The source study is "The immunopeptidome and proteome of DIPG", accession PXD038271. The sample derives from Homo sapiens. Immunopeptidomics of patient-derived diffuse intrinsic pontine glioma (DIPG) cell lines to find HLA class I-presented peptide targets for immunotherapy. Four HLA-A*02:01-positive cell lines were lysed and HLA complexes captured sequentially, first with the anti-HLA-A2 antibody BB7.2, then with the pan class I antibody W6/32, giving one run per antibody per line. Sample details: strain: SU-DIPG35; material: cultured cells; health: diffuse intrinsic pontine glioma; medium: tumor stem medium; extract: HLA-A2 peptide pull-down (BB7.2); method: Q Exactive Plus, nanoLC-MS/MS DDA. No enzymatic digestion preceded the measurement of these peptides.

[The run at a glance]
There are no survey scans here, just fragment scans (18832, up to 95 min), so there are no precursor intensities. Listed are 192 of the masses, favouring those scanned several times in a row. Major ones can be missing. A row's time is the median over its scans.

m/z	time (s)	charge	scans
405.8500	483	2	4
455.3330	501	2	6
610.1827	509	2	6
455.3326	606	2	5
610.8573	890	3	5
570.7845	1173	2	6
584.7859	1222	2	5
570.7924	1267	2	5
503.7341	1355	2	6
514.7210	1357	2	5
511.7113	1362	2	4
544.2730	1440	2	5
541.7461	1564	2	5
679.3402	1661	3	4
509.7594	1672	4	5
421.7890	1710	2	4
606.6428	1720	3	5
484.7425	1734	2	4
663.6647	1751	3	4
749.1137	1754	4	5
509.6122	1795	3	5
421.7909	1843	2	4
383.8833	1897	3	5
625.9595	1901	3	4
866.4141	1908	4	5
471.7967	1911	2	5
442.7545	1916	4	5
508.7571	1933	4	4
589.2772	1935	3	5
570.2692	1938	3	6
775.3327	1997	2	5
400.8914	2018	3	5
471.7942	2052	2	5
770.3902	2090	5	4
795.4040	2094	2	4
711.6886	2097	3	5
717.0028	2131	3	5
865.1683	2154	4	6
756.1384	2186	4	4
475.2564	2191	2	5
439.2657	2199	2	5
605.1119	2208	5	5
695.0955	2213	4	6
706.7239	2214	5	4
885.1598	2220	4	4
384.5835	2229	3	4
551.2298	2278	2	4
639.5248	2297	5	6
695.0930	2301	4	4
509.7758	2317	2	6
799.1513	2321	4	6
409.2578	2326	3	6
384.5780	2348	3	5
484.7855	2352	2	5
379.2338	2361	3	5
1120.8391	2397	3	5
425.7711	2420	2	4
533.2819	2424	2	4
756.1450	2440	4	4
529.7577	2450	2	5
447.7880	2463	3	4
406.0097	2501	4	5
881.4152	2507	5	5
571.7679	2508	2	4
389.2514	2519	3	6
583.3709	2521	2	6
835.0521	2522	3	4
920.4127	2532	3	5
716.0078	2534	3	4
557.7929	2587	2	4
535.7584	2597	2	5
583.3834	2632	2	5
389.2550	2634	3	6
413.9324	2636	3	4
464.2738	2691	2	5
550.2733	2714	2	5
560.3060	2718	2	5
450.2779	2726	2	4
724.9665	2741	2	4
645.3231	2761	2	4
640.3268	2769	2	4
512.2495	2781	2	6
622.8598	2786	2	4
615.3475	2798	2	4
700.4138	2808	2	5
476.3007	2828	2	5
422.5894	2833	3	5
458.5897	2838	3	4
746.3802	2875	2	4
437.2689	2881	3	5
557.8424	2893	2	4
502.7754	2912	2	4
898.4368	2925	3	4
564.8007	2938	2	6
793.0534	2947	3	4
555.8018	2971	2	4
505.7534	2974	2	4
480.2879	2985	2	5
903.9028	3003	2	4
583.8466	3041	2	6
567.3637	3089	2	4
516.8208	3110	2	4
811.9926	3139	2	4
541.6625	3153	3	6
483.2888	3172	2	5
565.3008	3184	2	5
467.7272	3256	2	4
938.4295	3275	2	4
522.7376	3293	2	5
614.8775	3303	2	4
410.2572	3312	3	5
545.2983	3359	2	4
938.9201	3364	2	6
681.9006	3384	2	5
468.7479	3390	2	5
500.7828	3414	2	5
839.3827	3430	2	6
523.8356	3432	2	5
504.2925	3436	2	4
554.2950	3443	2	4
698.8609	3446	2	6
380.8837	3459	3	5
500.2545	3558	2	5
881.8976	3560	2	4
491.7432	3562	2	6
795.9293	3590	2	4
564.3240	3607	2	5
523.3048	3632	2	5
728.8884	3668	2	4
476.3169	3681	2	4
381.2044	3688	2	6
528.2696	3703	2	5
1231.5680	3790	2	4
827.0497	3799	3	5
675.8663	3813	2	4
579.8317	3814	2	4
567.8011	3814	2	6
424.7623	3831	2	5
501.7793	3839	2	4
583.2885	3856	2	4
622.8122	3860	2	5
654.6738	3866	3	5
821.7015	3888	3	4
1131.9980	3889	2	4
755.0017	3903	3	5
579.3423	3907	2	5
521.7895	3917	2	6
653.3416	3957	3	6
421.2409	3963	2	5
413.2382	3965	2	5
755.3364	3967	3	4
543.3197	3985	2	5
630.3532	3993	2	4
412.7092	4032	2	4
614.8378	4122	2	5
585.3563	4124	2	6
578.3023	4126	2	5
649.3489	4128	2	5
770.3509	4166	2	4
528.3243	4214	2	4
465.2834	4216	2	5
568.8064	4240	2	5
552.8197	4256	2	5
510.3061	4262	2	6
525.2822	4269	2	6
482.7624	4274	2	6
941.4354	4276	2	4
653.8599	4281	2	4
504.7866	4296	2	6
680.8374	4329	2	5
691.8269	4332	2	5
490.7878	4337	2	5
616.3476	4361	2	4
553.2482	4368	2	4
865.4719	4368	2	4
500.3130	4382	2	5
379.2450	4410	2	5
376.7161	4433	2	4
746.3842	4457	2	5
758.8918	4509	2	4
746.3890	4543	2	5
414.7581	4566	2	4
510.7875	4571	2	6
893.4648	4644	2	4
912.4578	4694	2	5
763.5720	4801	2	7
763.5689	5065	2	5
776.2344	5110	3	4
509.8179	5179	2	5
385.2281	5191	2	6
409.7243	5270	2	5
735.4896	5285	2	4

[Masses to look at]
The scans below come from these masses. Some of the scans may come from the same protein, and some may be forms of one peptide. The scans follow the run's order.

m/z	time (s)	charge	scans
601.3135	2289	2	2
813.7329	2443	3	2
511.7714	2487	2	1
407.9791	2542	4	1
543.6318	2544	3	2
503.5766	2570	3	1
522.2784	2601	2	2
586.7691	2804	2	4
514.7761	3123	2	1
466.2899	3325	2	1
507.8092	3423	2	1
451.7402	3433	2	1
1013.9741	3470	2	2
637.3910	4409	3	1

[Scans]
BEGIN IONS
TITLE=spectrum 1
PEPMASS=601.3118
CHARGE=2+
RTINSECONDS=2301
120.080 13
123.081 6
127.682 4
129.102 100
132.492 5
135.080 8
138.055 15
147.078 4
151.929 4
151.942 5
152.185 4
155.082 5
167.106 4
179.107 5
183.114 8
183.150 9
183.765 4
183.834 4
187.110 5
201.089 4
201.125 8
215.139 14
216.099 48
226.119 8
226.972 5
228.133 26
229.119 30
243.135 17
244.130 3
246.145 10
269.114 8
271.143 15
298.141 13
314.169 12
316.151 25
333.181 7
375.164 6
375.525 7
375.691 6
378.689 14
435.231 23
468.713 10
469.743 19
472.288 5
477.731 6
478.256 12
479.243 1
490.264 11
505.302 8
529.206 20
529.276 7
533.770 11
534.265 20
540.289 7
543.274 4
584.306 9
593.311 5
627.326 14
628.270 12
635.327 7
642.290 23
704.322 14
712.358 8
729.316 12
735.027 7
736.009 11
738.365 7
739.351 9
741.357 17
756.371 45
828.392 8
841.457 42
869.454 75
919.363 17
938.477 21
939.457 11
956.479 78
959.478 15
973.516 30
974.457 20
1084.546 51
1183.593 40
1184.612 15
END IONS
Fragment matches:
mz,ion
246.145,y2
333.181,y3
712.358,y6
974.457,y8
490.264,b4
627.326,b5
314.169,b5++
756.371,b6
378.689,b6++
869.454,b7
435.231,b7++
956.479,b8
1084.546,b9
228.133,y2-H2O
229.119,y2-NH3
316.151,y3-NH3
738.365,b6-H2O
739.351,b6-NH3
938.477,b8-H2O
939.457,b8-NH3
469.743,b8-H2O++
533.770,b9-H2O++
534.265,b9-NH3++
841.457,a7
183.114,int. IS-H2O
201.125,int. IS
215.139,int. EI-CO
216.099,int. SQ
243.135,int. EI
529.206,int. FDHE
120.080,imm. F
Peptide: KVFDHEISQV [0.99]
From: Receptor-type tyrosine-protein phosphatase zeta (PTPRZ1, P23471)

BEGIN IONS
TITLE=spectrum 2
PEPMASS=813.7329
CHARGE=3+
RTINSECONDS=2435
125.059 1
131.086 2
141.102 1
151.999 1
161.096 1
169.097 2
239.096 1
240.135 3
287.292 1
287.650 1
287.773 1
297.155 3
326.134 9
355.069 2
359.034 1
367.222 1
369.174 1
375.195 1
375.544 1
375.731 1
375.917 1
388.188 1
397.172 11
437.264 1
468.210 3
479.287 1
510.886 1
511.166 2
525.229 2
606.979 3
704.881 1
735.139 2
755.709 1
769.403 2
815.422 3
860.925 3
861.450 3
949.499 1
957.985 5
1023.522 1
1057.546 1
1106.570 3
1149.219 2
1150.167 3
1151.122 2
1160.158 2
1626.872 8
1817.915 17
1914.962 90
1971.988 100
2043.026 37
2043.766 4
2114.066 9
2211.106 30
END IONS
Fragment matches:
mz,ion
860.925,y16++
1817.915,y17
1914.962,y18
957.985,y18++
1971.988,y19
2043.026,y20
2114.066,y21
1057.546,y21++
2211.106,y22
326.134,b3
397.172,b4
468.210,b5
525.229,b6
369.174,a4
141.102,int. PA-CO
169.097,int. PA
240.135,int. PAA
297.155,int. PAAG
Peptide: (ac)-ADPAAGPPPSEGEESTVRFARKGA [0.90]
From: Protein kinase C beta type (PRKCB, P05771)

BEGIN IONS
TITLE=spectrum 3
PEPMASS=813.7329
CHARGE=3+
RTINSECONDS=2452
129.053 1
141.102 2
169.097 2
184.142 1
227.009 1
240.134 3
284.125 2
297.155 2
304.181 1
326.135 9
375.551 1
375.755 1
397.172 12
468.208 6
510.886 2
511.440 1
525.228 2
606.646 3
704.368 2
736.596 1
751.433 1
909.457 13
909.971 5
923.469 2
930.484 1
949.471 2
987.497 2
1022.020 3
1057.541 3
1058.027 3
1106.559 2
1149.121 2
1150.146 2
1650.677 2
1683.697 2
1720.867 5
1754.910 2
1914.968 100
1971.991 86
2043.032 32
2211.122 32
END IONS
The same precursor as scan 2 and at about the same time. The peaks in common include that scan's b4, b5, b6, y18, y19, y20, y21++ and y22.
Fragment matches:
mz,ion
704.368,y13++
1720.867,y16
909.457,y17++
1914.968,y18
1971.991,y19
2043.032,y20
1022.020,y20++
1057.541,y21++
2211.122,y22
326.135,b3
397.172,b4
468.208,b5
525.228,b6
949.471,y18-NH3++
141.102,int. PA-CO
169.097,int. PA
240.134,int. PAA
284.125,int. DPA
297.155,int. PAAG
Peptide: (ac)-ADPAAGPPPSEGEESTVRFARKGA [0.90]
From: Protein kinase C beta type (PRKCB, P05771)

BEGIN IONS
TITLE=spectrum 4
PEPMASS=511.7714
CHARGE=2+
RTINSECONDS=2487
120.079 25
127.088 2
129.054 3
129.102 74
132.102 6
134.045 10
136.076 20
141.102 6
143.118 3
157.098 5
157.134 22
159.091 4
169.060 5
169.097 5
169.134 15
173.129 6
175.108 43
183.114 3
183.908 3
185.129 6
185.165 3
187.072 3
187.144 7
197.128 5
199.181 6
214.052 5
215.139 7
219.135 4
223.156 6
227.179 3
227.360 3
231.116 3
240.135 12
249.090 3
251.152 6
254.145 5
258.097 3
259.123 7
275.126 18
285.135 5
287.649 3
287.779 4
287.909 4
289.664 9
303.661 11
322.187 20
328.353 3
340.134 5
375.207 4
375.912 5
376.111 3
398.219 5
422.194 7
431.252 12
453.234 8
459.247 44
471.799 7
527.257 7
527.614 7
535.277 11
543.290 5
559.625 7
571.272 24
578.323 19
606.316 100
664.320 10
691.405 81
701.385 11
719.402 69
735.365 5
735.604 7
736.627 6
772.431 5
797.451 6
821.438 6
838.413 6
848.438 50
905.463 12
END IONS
Fragment matches:
mz,ion
175.108,y2
838.413,y7
185.129,b2
322.187,b3
459.247,b4
606.316,b5
303.661,b5++
719.402,b6
848.438,b7
905.463,b8
453.234,b8++
157.098,y2-H2O
701.385,b6-H2O
157.134,a2
431.252,a4
578.323,a5
691.405,a6
169.060,int. EG-H2O
187.072,int. EG
223.156,int. IH-CO
251.152,int. IH
275.126,int. HH
285.135,int. HF
398.219,int. HFI
422.194,int. HHF
527.257,int. HFIE
535.277,int. IHHF
120.079,imm. F
Peptide: AIHHFIEGV [0.99]
From: Interferon-induced protein with tetratricopeptide repeats 2 (IFIT2, P09913)

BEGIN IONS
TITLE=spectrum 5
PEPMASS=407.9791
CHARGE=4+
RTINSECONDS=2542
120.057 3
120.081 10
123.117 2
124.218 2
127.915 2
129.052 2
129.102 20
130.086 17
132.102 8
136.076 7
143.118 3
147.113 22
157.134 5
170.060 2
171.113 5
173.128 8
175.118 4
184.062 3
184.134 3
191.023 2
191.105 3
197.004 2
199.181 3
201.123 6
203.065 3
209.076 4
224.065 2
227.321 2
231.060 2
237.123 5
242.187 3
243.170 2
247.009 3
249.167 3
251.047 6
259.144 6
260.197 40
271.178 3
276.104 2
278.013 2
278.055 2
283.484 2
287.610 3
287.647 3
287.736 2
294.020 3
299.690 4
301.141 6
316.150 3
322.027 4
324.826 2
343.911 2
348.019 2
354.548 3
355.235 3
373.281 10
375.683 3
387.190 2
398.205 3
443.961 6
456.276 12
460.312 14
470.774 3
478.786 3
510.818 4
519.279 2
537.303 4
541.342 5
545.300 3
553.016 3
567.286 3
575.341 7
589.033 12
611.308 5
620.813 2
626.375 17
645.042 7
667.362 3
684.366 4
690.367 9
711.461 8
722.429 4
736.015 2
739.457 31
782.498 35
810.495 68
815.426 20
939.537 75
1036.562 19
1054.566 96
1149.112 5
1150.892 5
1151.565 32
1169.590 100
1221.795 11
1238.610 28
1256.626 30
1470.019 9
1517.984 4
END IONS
Fragment matches:
mz,ion
147.113,y1
260.197,y2
373.281,y3
460.312,y4
575.341,y5
690.367,y6
249.167,b4++
626.375,b5
739.457,b6
810.495,b7
939.537,b8
1054.566,b9
1169.590,b10
1256.626,b11
129.102,y1-H2O
130.086,y1-NH3
242.187,y2-H2O
243.170,y2-NH3
722.429,b6-NH3
1036.562,b9-H2O
1238.610,b11-H2O
711.461,a6
782.498,a7
173.128,int. SI-CO
201.123,int. SI
203.065,int. DS
231.060,int. DD
316.150,int. DSI
Peptide: RIARELAEDDSILK [0.99]
From: ATP synthase F(0) complex subunit e, mitochondrial (ATP5ME, P56385)

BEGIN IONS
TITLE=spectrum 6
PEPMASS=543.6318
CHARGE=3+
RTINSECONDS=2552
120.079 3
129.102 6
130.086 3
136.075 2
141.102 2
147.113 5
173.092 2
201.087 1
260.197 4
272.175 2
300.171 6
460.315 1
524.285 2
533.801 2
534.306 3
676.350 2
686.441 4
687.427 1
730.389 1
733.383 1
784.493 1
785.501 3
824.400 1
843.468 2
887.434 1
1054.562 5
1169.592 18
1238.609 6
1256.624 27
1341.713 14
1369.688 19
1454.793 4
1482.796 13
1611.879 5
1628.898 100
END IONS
The same neutral mass as scan 5, in a different charge state and at about the same time. Shared peaks include that scan's b9, b10, b11, y1, y2 and y4.
Fragment matches:
mz,ion
147.113,y1
260.197,y2
460.315,y4
1054.562,b9
1169.592,b10
1256.624,b11
1482.796,b13
129.102,y1-H2O
130.086,y1-NH3
1341.713,y12-H2O
1454.793,y13-H2O
1238.609,b11-H2O
676.350,b12-H2O++
733.383,b13-NH3++
1628.898,precursor
173.092,int. AE-CO
201.087,int. AE
Peptide: RIARELAEDDSILK [0.90]
From: ATP synthase F(0) complex subunit e, mitochondrial (ATP5ME, P56385)

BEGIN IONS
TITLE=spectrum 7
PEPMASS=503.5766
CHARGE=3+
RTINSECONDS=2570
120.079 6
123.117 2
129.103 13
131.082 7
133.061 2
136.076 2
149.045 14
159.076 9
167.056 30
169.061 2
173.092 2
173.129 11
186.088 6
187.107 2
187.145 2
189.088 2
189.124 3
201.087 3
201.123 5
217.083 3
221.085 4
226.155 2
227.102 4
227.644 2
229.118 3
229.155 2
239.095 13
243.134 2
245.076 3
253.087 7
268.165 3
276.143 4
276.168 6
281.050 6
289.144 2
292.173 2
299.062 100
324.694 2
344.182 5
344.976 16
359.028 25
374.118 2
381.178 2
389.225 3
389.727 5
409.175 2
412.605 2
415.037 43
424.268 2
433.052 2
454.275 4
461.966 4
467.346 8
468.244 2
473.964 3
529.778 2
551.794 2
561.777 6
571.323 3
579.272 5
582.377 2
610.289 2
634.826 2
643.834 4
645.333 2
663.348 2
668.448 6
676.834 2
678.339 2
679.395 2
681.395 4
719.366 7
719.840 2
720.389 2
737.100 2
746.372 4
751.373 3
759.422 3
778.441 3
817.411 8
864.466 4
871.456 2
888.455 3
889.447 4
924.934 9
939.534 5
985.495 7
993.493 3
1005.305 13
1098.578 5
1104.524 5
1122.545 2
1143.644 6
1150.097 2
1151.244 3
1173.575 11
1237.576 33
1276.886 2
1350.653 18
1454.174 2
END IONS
Fragment matches:
mz,ion
253.087,y2
381.178,y3
751.373,y6
864.466,y7
993.493,y8
1122.545,y9
561.777,y9++
1237.576,y10
1350.653,y11
159.076,b2
189.088,y2-CH4SO
1104.524,y9-H2O
529.778,y9-CH4SO++
1173.575,y10-CH4SO
610.289,y10-H2O++
131.082,a2
Peptide: ASLDEELDRVKM(ox)S [0.99]
From: Stomatin-like protein 2, mitochondrial (STOML2, Q9UJZ1)

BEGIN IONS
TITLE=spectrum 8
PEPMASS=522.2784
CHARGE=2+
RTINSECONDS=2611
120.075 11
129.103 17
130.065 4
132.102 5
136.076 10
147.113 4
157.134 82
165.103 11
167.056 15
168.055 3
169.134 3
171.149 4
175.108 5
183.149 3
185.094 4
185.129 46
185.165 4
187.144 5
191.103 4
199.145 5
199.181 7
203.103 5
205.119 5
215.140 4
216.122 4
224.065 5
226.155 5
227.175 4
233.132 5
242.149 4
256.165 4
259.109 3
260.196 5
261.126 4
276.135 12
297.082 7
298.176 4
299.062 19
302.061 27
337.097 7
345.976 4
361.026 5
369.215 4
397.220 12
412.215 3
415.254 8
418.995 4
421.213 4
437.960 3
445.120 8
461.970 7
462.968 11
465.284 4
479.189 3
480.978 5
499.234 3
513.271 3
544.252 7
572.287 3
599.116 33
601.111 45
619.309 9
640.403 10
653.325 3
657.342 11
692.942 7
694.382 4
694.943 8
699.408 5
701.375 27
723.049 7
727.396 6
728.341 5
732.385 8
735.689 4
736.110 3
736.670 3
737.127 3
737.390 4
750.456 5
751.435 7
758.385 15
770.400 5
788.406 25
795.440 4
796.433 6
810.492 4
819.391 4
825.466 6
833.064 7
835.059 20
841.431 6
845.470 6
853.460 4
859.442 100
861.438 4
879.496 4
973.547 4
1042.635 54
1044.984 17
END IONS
Fragment matches:
mz,ion
132.102,y1
397.220,y3
544.252,y4
657.342,y5
758.385,y6
859.442,y7
185.129,b2
242.149,y2-H2O
795.440,y7-CH4SO
841.431,y7-H2O
421.213,y7-H2O++
369.215,b4-H2O
157.134,a2
513.271,precursor-H2O++
499.234,int. TLM(ox)H
Peptide: ALTTLM(ox)HQL [0.99]
From: Receptor-type tyrosine-protein phosphatase zeta (PTPRZ1, P23471)

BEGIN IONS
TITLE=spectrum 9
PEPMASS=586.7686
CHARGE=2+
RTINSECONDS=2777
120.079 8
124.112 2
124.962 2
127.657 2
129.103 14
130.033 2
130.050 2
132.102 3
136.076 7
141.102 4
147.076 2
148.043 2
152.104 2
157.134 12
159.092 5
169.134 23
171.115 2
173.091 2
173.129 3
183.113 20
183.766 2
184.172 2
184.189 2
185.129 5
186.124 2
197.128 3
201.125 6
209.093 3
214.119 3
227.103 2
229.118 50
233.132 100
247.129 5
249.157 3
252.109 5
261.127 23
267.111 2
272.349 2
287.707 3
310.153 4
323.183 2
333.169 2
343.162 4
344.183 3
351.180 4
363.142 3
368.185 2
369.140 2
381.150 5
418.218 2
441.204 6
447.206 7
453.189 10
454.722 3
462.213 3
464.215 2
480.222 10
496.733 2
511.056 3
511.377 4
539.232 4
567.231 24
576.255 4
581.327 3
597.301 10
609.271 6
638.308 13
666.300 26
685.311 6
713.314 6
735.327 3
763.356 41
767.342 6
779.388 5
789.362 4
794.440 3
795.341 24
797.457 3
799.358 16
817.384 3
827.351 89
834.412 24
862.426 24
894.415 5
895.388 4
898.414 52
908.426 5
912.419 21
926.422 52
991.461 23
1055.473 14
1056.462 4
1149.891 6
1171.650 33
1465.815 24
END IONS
Fragment matches:
mz,ion
247.129,y2
597.301,y5
912.419,y7
261.127,b2
447.206,b3
576.255,b4
713.314,b5
827.351,b6
926.422,b7
1055.473,b8
229.118,y2-H2O
894.415,y7-H2O
895.388,y7-NH3
197.128,b2-CH4SO
763.356,b6-CH4SO
862.426,b7-CH4SO
991.461,b8-CH4SO
233.132,a2
685.311,a5
799.358,a6
343.162,int. NVE
351.180,int. HNV
363.142,int. EHN-H2O
381.150,int. EHN
453.189,int. WEH
480.222,int. EHNV
567.231,int. WEHN
159.092,imm. W
Peptide: M(ox)IWEHNVEV [0.99]
From: Receptor-type tyrosine-protein phosphatase zeta (PTPRZ1, P23471)

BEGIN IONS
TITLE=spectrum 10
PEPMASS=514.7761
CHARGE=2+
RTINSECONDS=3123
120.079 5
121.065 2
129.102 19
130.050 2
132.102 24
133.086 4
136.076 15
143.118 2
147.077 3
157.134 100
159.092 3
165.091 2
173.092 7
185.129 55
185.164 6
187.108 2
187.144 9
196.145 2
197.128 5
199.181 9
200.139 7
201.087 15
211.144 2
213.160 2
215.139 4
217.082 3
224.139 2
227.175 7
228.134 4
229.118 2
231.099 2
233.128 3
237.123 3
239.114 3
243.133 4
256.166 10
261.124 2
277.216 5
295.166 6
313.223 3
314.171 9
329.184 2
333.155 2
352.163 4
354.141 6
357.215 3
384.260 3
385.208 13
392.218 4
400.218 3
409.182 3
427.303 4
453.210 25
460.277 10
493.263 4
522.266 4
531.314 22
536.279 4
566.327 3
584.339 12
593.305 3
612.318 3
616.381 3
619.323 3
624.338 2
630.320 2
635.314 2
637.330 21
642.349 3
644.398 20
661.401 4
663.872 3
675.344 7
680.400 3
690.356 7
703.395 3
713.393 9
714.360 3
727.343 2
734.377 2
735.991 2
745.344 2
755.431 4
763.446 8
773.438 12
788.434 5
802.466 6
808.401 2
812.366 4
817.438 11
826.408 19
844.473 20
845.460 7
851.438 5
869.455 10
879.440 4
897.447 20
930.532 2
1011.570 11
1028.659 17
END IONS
Fragment matches:
mz,ion
132.102,y1
295.166,y2
392.218,y3
493.263,y4
630.320,y5
745.344,y6
185.129,b2
536.279,b5
637.330,b6
734.377,b7
897.447,b8
612.318,y5-H2O
727.343,y6-H2O
826.408,y7-H2O
619.323,b6-H2O
879.440,b8-H2O
157.134,a2
869.455,a8
352.163,int. VDH
354.141,int. DHT
453.210,int. VDHT
136.076,imm. Y
Peptide: ALVDHTPYL [0.99]
From: Versican core protein (VCAN, P13611)
Apparently also in the isolation window: ALAEIAKAEL [z=2] - b3 256.166, b4 385.208, y4 460.277, y5 531.314, y6 644.398, y7 773.438, y8 844.473

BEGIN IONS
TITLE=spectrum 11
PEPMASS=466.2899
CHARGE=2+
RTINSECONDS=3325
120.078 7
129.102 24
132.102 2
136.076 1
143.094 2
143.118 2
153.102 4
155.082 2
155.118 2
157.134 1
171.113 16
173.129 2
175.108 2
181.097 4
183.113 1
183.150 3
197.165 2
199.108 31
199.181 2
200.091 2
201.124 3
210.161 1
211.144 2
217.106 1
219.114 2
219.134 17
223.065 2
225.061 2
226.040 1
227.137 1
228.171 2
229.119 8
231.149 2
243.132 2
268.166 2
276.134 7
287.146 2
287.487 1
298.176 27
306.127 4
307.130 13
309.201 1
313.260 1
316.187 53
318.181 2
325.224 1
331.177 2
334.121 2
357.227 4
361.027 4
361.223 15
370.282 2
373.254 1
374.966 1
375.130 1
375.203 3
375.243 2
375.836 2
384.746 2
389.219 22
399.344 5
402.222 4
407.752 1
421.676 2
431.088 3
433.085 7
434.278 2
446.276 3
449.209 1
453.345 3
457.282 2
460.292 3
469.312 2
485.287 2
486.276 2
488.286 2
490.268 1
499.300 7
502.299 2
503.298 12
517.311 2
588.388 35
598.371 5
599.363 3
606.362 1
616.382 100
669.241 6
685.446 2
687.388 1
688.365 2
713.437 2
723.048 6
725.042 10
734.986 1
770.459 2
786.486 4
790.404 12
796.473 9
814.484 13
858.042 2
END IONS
Fragment matches:
mz,ion
219.134,y2
316.187,y3
228.171,b2
375.243,b3
446.276,b4
503.298,b5
616.382,b6
713.437,b7
814.484,b8
201.124,y2-H2O
298.176,y3-H2O
210.161,b2-H2O
211.144,b2-NH3
485.287,b5-H2O
486.276,b5-NH3
598.371,b6-H2O
796.473,b8-H2O
588.388,a6
786.486,a8
457.282,precursor-H2O++
143.118,int. GI-CO
171.113,int. GI
181.097,int. PT-H2O
199.108,int. PT
219.114,int. FA
268.166,int. GIP
276.134,int. FAG
318.181,int. VFA
375.203,int. VFAG
389.219,int. FAGI
Peptide: KVFAGIPTV [0.99]
From: Receptor-type tyrosine-protein phosphatase zeta (PTPRZ1, P23471)

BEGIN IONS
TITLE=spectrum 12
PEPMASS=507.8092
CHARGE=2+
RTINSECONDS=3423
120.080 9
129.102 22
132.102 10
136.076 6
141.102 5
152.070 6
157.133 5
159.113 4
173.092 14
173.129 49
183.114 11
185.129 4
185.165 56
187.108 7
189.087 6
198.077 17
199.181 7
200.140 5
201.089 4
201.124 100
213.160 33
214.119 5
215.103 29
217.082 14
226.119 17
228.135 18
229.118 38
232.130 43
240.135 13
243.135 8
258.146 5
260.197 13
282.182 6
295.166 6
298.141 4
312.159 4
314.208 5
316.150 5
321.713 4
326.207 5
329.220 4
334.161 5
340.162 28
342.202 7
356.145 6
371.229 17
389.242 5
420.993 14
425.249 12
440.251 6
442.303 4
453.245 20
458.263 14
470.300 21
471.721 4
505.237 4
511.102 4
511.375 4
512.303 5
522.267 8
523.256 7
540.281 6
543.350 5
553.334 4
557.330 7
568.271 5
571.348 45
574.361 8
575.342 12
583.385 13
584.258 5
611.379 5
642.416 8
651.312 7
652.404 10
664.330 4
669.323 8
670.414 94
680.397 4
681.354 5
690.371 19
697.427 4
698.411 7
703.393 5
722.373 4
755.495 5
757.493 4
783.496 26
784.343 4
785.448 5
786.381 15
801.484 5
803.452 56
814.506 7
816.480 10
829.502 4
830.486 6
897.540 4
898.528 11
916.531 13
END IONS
Fragment matches:
mz,ion
232.130,y2
814.506,y7
201.124,b2
329.220,b3
458.263,b4
571.348,b5
670.414,b6
783.496,b7
897.540,b8
214.119,y2-H2O
215.103,y2-NH3
183.114,b2-H2O
440.251,b4-H2O
553.334,b5-H2O
652.404,b6-H2O
173.129,a2
543.350,a5
642.416,a6
342.202,int. EIV
371.229,int. LKE
470.300,int. KEIV
Peptide: SLKEIVINV [0.99]
From: Stomatin-like protein 2, mitochondrial (STOML2, Q9UJZ1)

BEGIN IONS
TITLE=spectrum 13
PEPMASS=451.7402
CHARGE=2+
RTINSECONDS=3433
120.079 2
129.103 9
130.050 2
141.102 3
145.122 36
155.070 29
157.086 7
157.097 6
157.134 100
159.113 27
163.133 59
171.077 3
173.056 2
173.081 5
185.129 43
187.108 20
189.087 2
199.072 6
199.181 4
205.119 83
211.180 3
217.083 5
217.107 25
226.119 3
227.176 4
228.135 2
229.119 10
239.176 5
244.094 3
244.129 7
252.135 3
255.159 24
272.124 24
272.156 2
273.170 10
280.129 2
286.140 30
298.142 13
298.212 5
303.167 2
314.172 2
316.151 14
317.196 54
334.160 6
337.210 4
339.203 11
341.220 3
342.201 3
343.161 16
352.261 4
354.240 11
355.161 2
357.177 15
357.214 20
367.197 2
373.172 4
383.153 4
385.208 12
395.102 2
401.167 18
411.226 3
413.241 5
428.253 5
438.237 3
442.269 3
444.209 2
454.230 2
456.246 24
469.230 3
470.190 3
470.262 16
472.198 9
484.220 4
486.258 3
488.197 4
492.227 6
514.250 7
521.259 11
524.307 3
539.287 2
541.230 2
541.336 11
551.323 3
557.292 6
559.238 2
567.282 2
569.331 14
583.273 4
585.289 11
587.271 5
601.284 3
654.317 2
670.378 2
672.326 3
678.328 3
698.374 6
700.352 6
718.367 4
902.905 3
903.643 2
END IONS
Fragment matches:
mz,ion
205.119,y2
334.160,y3
718.367,y7
185.129,b2
298.212,b3
413.241,b4
470.262,b5
569.331,b6
698.374,b7
187.108,y2-H2O
316.151,y3-H2O
587.271,y6-H2O
700.352,y7-H2O
551.323,b6-H2O
157.134,a2
442.269,a5
541.336,a6
670.378,a7
272.124,int. DGV
286.140,int. IDG
342.201,int. IID
373.172,int. GVES
385.208,int. IDGV
401.167,int. DGVE
Peptide: AIIDGVESV [0.99]
From: Receptor-type tyrosine-protein phosphatase zeta (PTPRZ1, P23471)

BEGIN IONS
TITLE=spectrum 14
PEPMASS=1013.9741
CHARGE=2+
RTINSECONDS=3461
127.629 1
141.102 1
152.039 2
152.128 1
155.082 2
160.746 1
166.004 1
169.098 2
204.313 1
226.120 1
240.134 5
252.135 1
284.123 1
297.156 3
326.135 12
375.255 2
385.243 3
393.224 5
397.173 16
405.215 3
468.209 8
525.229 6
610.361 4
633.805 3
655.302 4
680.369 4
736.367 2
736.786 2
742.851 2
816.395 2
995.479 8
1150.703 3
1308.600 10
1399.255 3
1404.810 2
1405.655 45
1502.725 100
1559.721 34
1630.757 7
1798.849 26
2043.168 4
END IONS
Compared with scan 2, the neutral mass is about 412.24 Da lighter. Recurring here: scan 2's b3, b4, b5 and b6. Moved by the same mass: that scan's y17 to 1405.655 (y13 here), y18 to 1502.725 (y14 here), y19 to 1559.721 (y15 here), y20 to 1630.757 (y16 here), y22 to 1798.849 (y18 here).
Fragment matches:
mz,ion
393.224,y3
680.369,y6
995.479,y9
1308.600,y12
1405.655,y13
1502.725,y14
1559.721,y15
1630.757,y16
1798.849,y18
326.135,b3
397.173,b4
468.209,b5
525.229,b6
816.395,b9
742.851,y14-H2O++
141.102,int. PA-CO
155.082,int. GP
169.098,int. PA
226.120,int. AGP
240.134,int. PAA
252.135,int. GPP
284.123,int. DPA
297.156,int. PAAG
Peptide: (ac)-ADPAAGPPPSEGEESTVRFA [0.99]
From: Protein kinase C beta type (PRKCB, P05771)

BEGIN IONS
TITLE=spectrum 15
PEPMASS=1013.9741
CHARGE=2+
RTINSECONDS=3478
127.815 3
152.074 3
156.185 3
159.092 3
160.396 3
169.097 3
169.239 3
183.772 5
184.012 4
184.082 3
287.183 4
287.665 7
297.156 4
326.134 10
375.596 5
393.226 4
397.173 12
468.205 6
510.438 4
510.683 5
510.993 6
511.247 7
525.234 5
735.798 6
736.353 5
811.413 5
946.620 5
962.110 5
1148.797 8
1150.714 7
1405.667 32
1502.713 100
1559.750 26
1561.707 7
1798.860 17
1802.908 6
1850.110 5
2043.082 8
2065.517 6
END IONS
Same precursor as scan 14 and at about the same time. The peaks in common include scan 14's b4, b5, b6, y3, y13, y14, y15 and y18.
Fragment matches:
mz,ion
393.226,y3
1405.667,y13
1502.713,y14
1559.750,y15
1798.860,y18
326.134,b3
397.173,b4
468.205,b5
525.234,b6
169.097,int. PA
297.156,int. PAAG
Peptide: (ac)-ADPAAGPPPSEGEESTVRFA [0.90]
From: Protein kinase C beta type (PRKCB, P05771)

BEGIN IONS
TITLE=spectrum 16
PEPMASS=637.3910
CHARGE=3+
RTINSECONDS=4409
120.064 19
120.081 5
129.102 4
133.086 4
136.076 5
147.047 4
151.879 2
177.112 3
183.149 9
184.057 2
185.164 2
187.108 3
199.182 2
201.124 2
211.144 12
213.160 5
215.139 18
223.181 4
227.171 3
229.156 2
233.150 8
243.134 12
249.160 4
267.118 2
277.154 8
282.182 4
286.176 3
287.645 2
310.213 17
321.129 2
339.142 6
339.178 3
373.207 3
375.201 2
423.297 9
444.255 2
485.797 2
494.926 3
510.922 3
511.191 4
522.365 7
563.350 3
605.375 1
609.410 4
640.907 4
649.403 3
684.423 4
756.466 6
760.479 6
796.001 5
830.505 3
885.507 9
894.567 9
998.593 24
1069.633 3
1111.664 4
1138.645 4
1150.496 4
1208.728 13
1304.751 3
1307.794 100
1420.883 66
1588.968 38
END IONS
Fragment matches:
mz,ion
120.064,y1
233.150,y2
243.134,b2
885.507,b8
998.593,b9
1208.728,b11
1307.794,b12
1420.883,b13
760.479,b14++
286.176,y3-H2O
373.207,y4-H2O
894.567,y9-H2O
1588.968,b15-H2O
830.505,b16-H2O++
215.139,a2
183.149,int. IP-CO
185.164,int. VI-CO
187.108,int. VS
211.144,int. IP
213.160,int. VI
310.213,int. VIP
423.297,int. VIPL
522.365,int. PLVIV
Peptide: LESEKKAVIPLVIVSALT [0.99]
From: Receptor-type tyrosine-protein phosphatase zeta (PTPRZ1, P23471)

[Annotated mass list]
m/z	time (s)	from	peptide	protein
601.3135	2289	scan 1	KVFDHEISQV	PTPRZ1
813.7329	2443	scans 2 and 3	(ac)-ADPAAGPPPSEGEESTVRFARKGA	PRKCB
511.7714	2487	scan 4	AIHHFIEGV	IFIT2
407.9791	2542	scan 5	RIARELAEDDSILK	ATP5ME
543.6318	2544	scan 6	RIARELAEDDSILK	ATP5ME
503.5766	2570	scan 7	ASLDEELDRVKM(ox)S	STOML2
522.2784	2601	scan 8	ALTTLM(ox)HQL	PTPRZ1
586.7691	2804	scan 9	M(ox)IWEHNVEV	PTPRZ1
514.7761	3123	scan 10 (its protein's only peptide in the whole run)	ALVDHTPYL	VCAN (rests on one peptide)
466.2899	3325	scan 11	KVFAGIPTV	PTPRZ1
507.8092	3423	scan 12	SLKEIVINV	STOML2
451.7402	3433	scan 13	AIIDGVESV	PTPRZ1
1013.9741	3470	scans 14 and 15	(ac)-ADPAAGPPPSEGEESTVRFA	PRKCB
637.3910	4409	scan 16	LESEKKAVIPLVIVSALT	PTPRZ1

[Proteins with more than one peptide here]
- Scans 1, 8, 9, 11, 13 and 16: 6 peptides of Receptor-type tyrosine-protein phosphatase zeta (PTPRZ1, P23471). These scans cover residues 195-203, 1109-1118, 1347-1355, 1631-1648, 1814-1822 and 2235-2243 of its 2315 residues.
- Scans 2, 3, 14 and 15: 2 peptides of Protein kinase C beta type (PRKCB, P05771). These scans cover residues 2-25 of its 671 residues.
- Scans 7 and 12: 2 peptides of Stomatin-like protein 2, mitochondrial (STOML2, Q9UJZ1). These scans cover residues 78-86 and 344-356 of its 356 residues.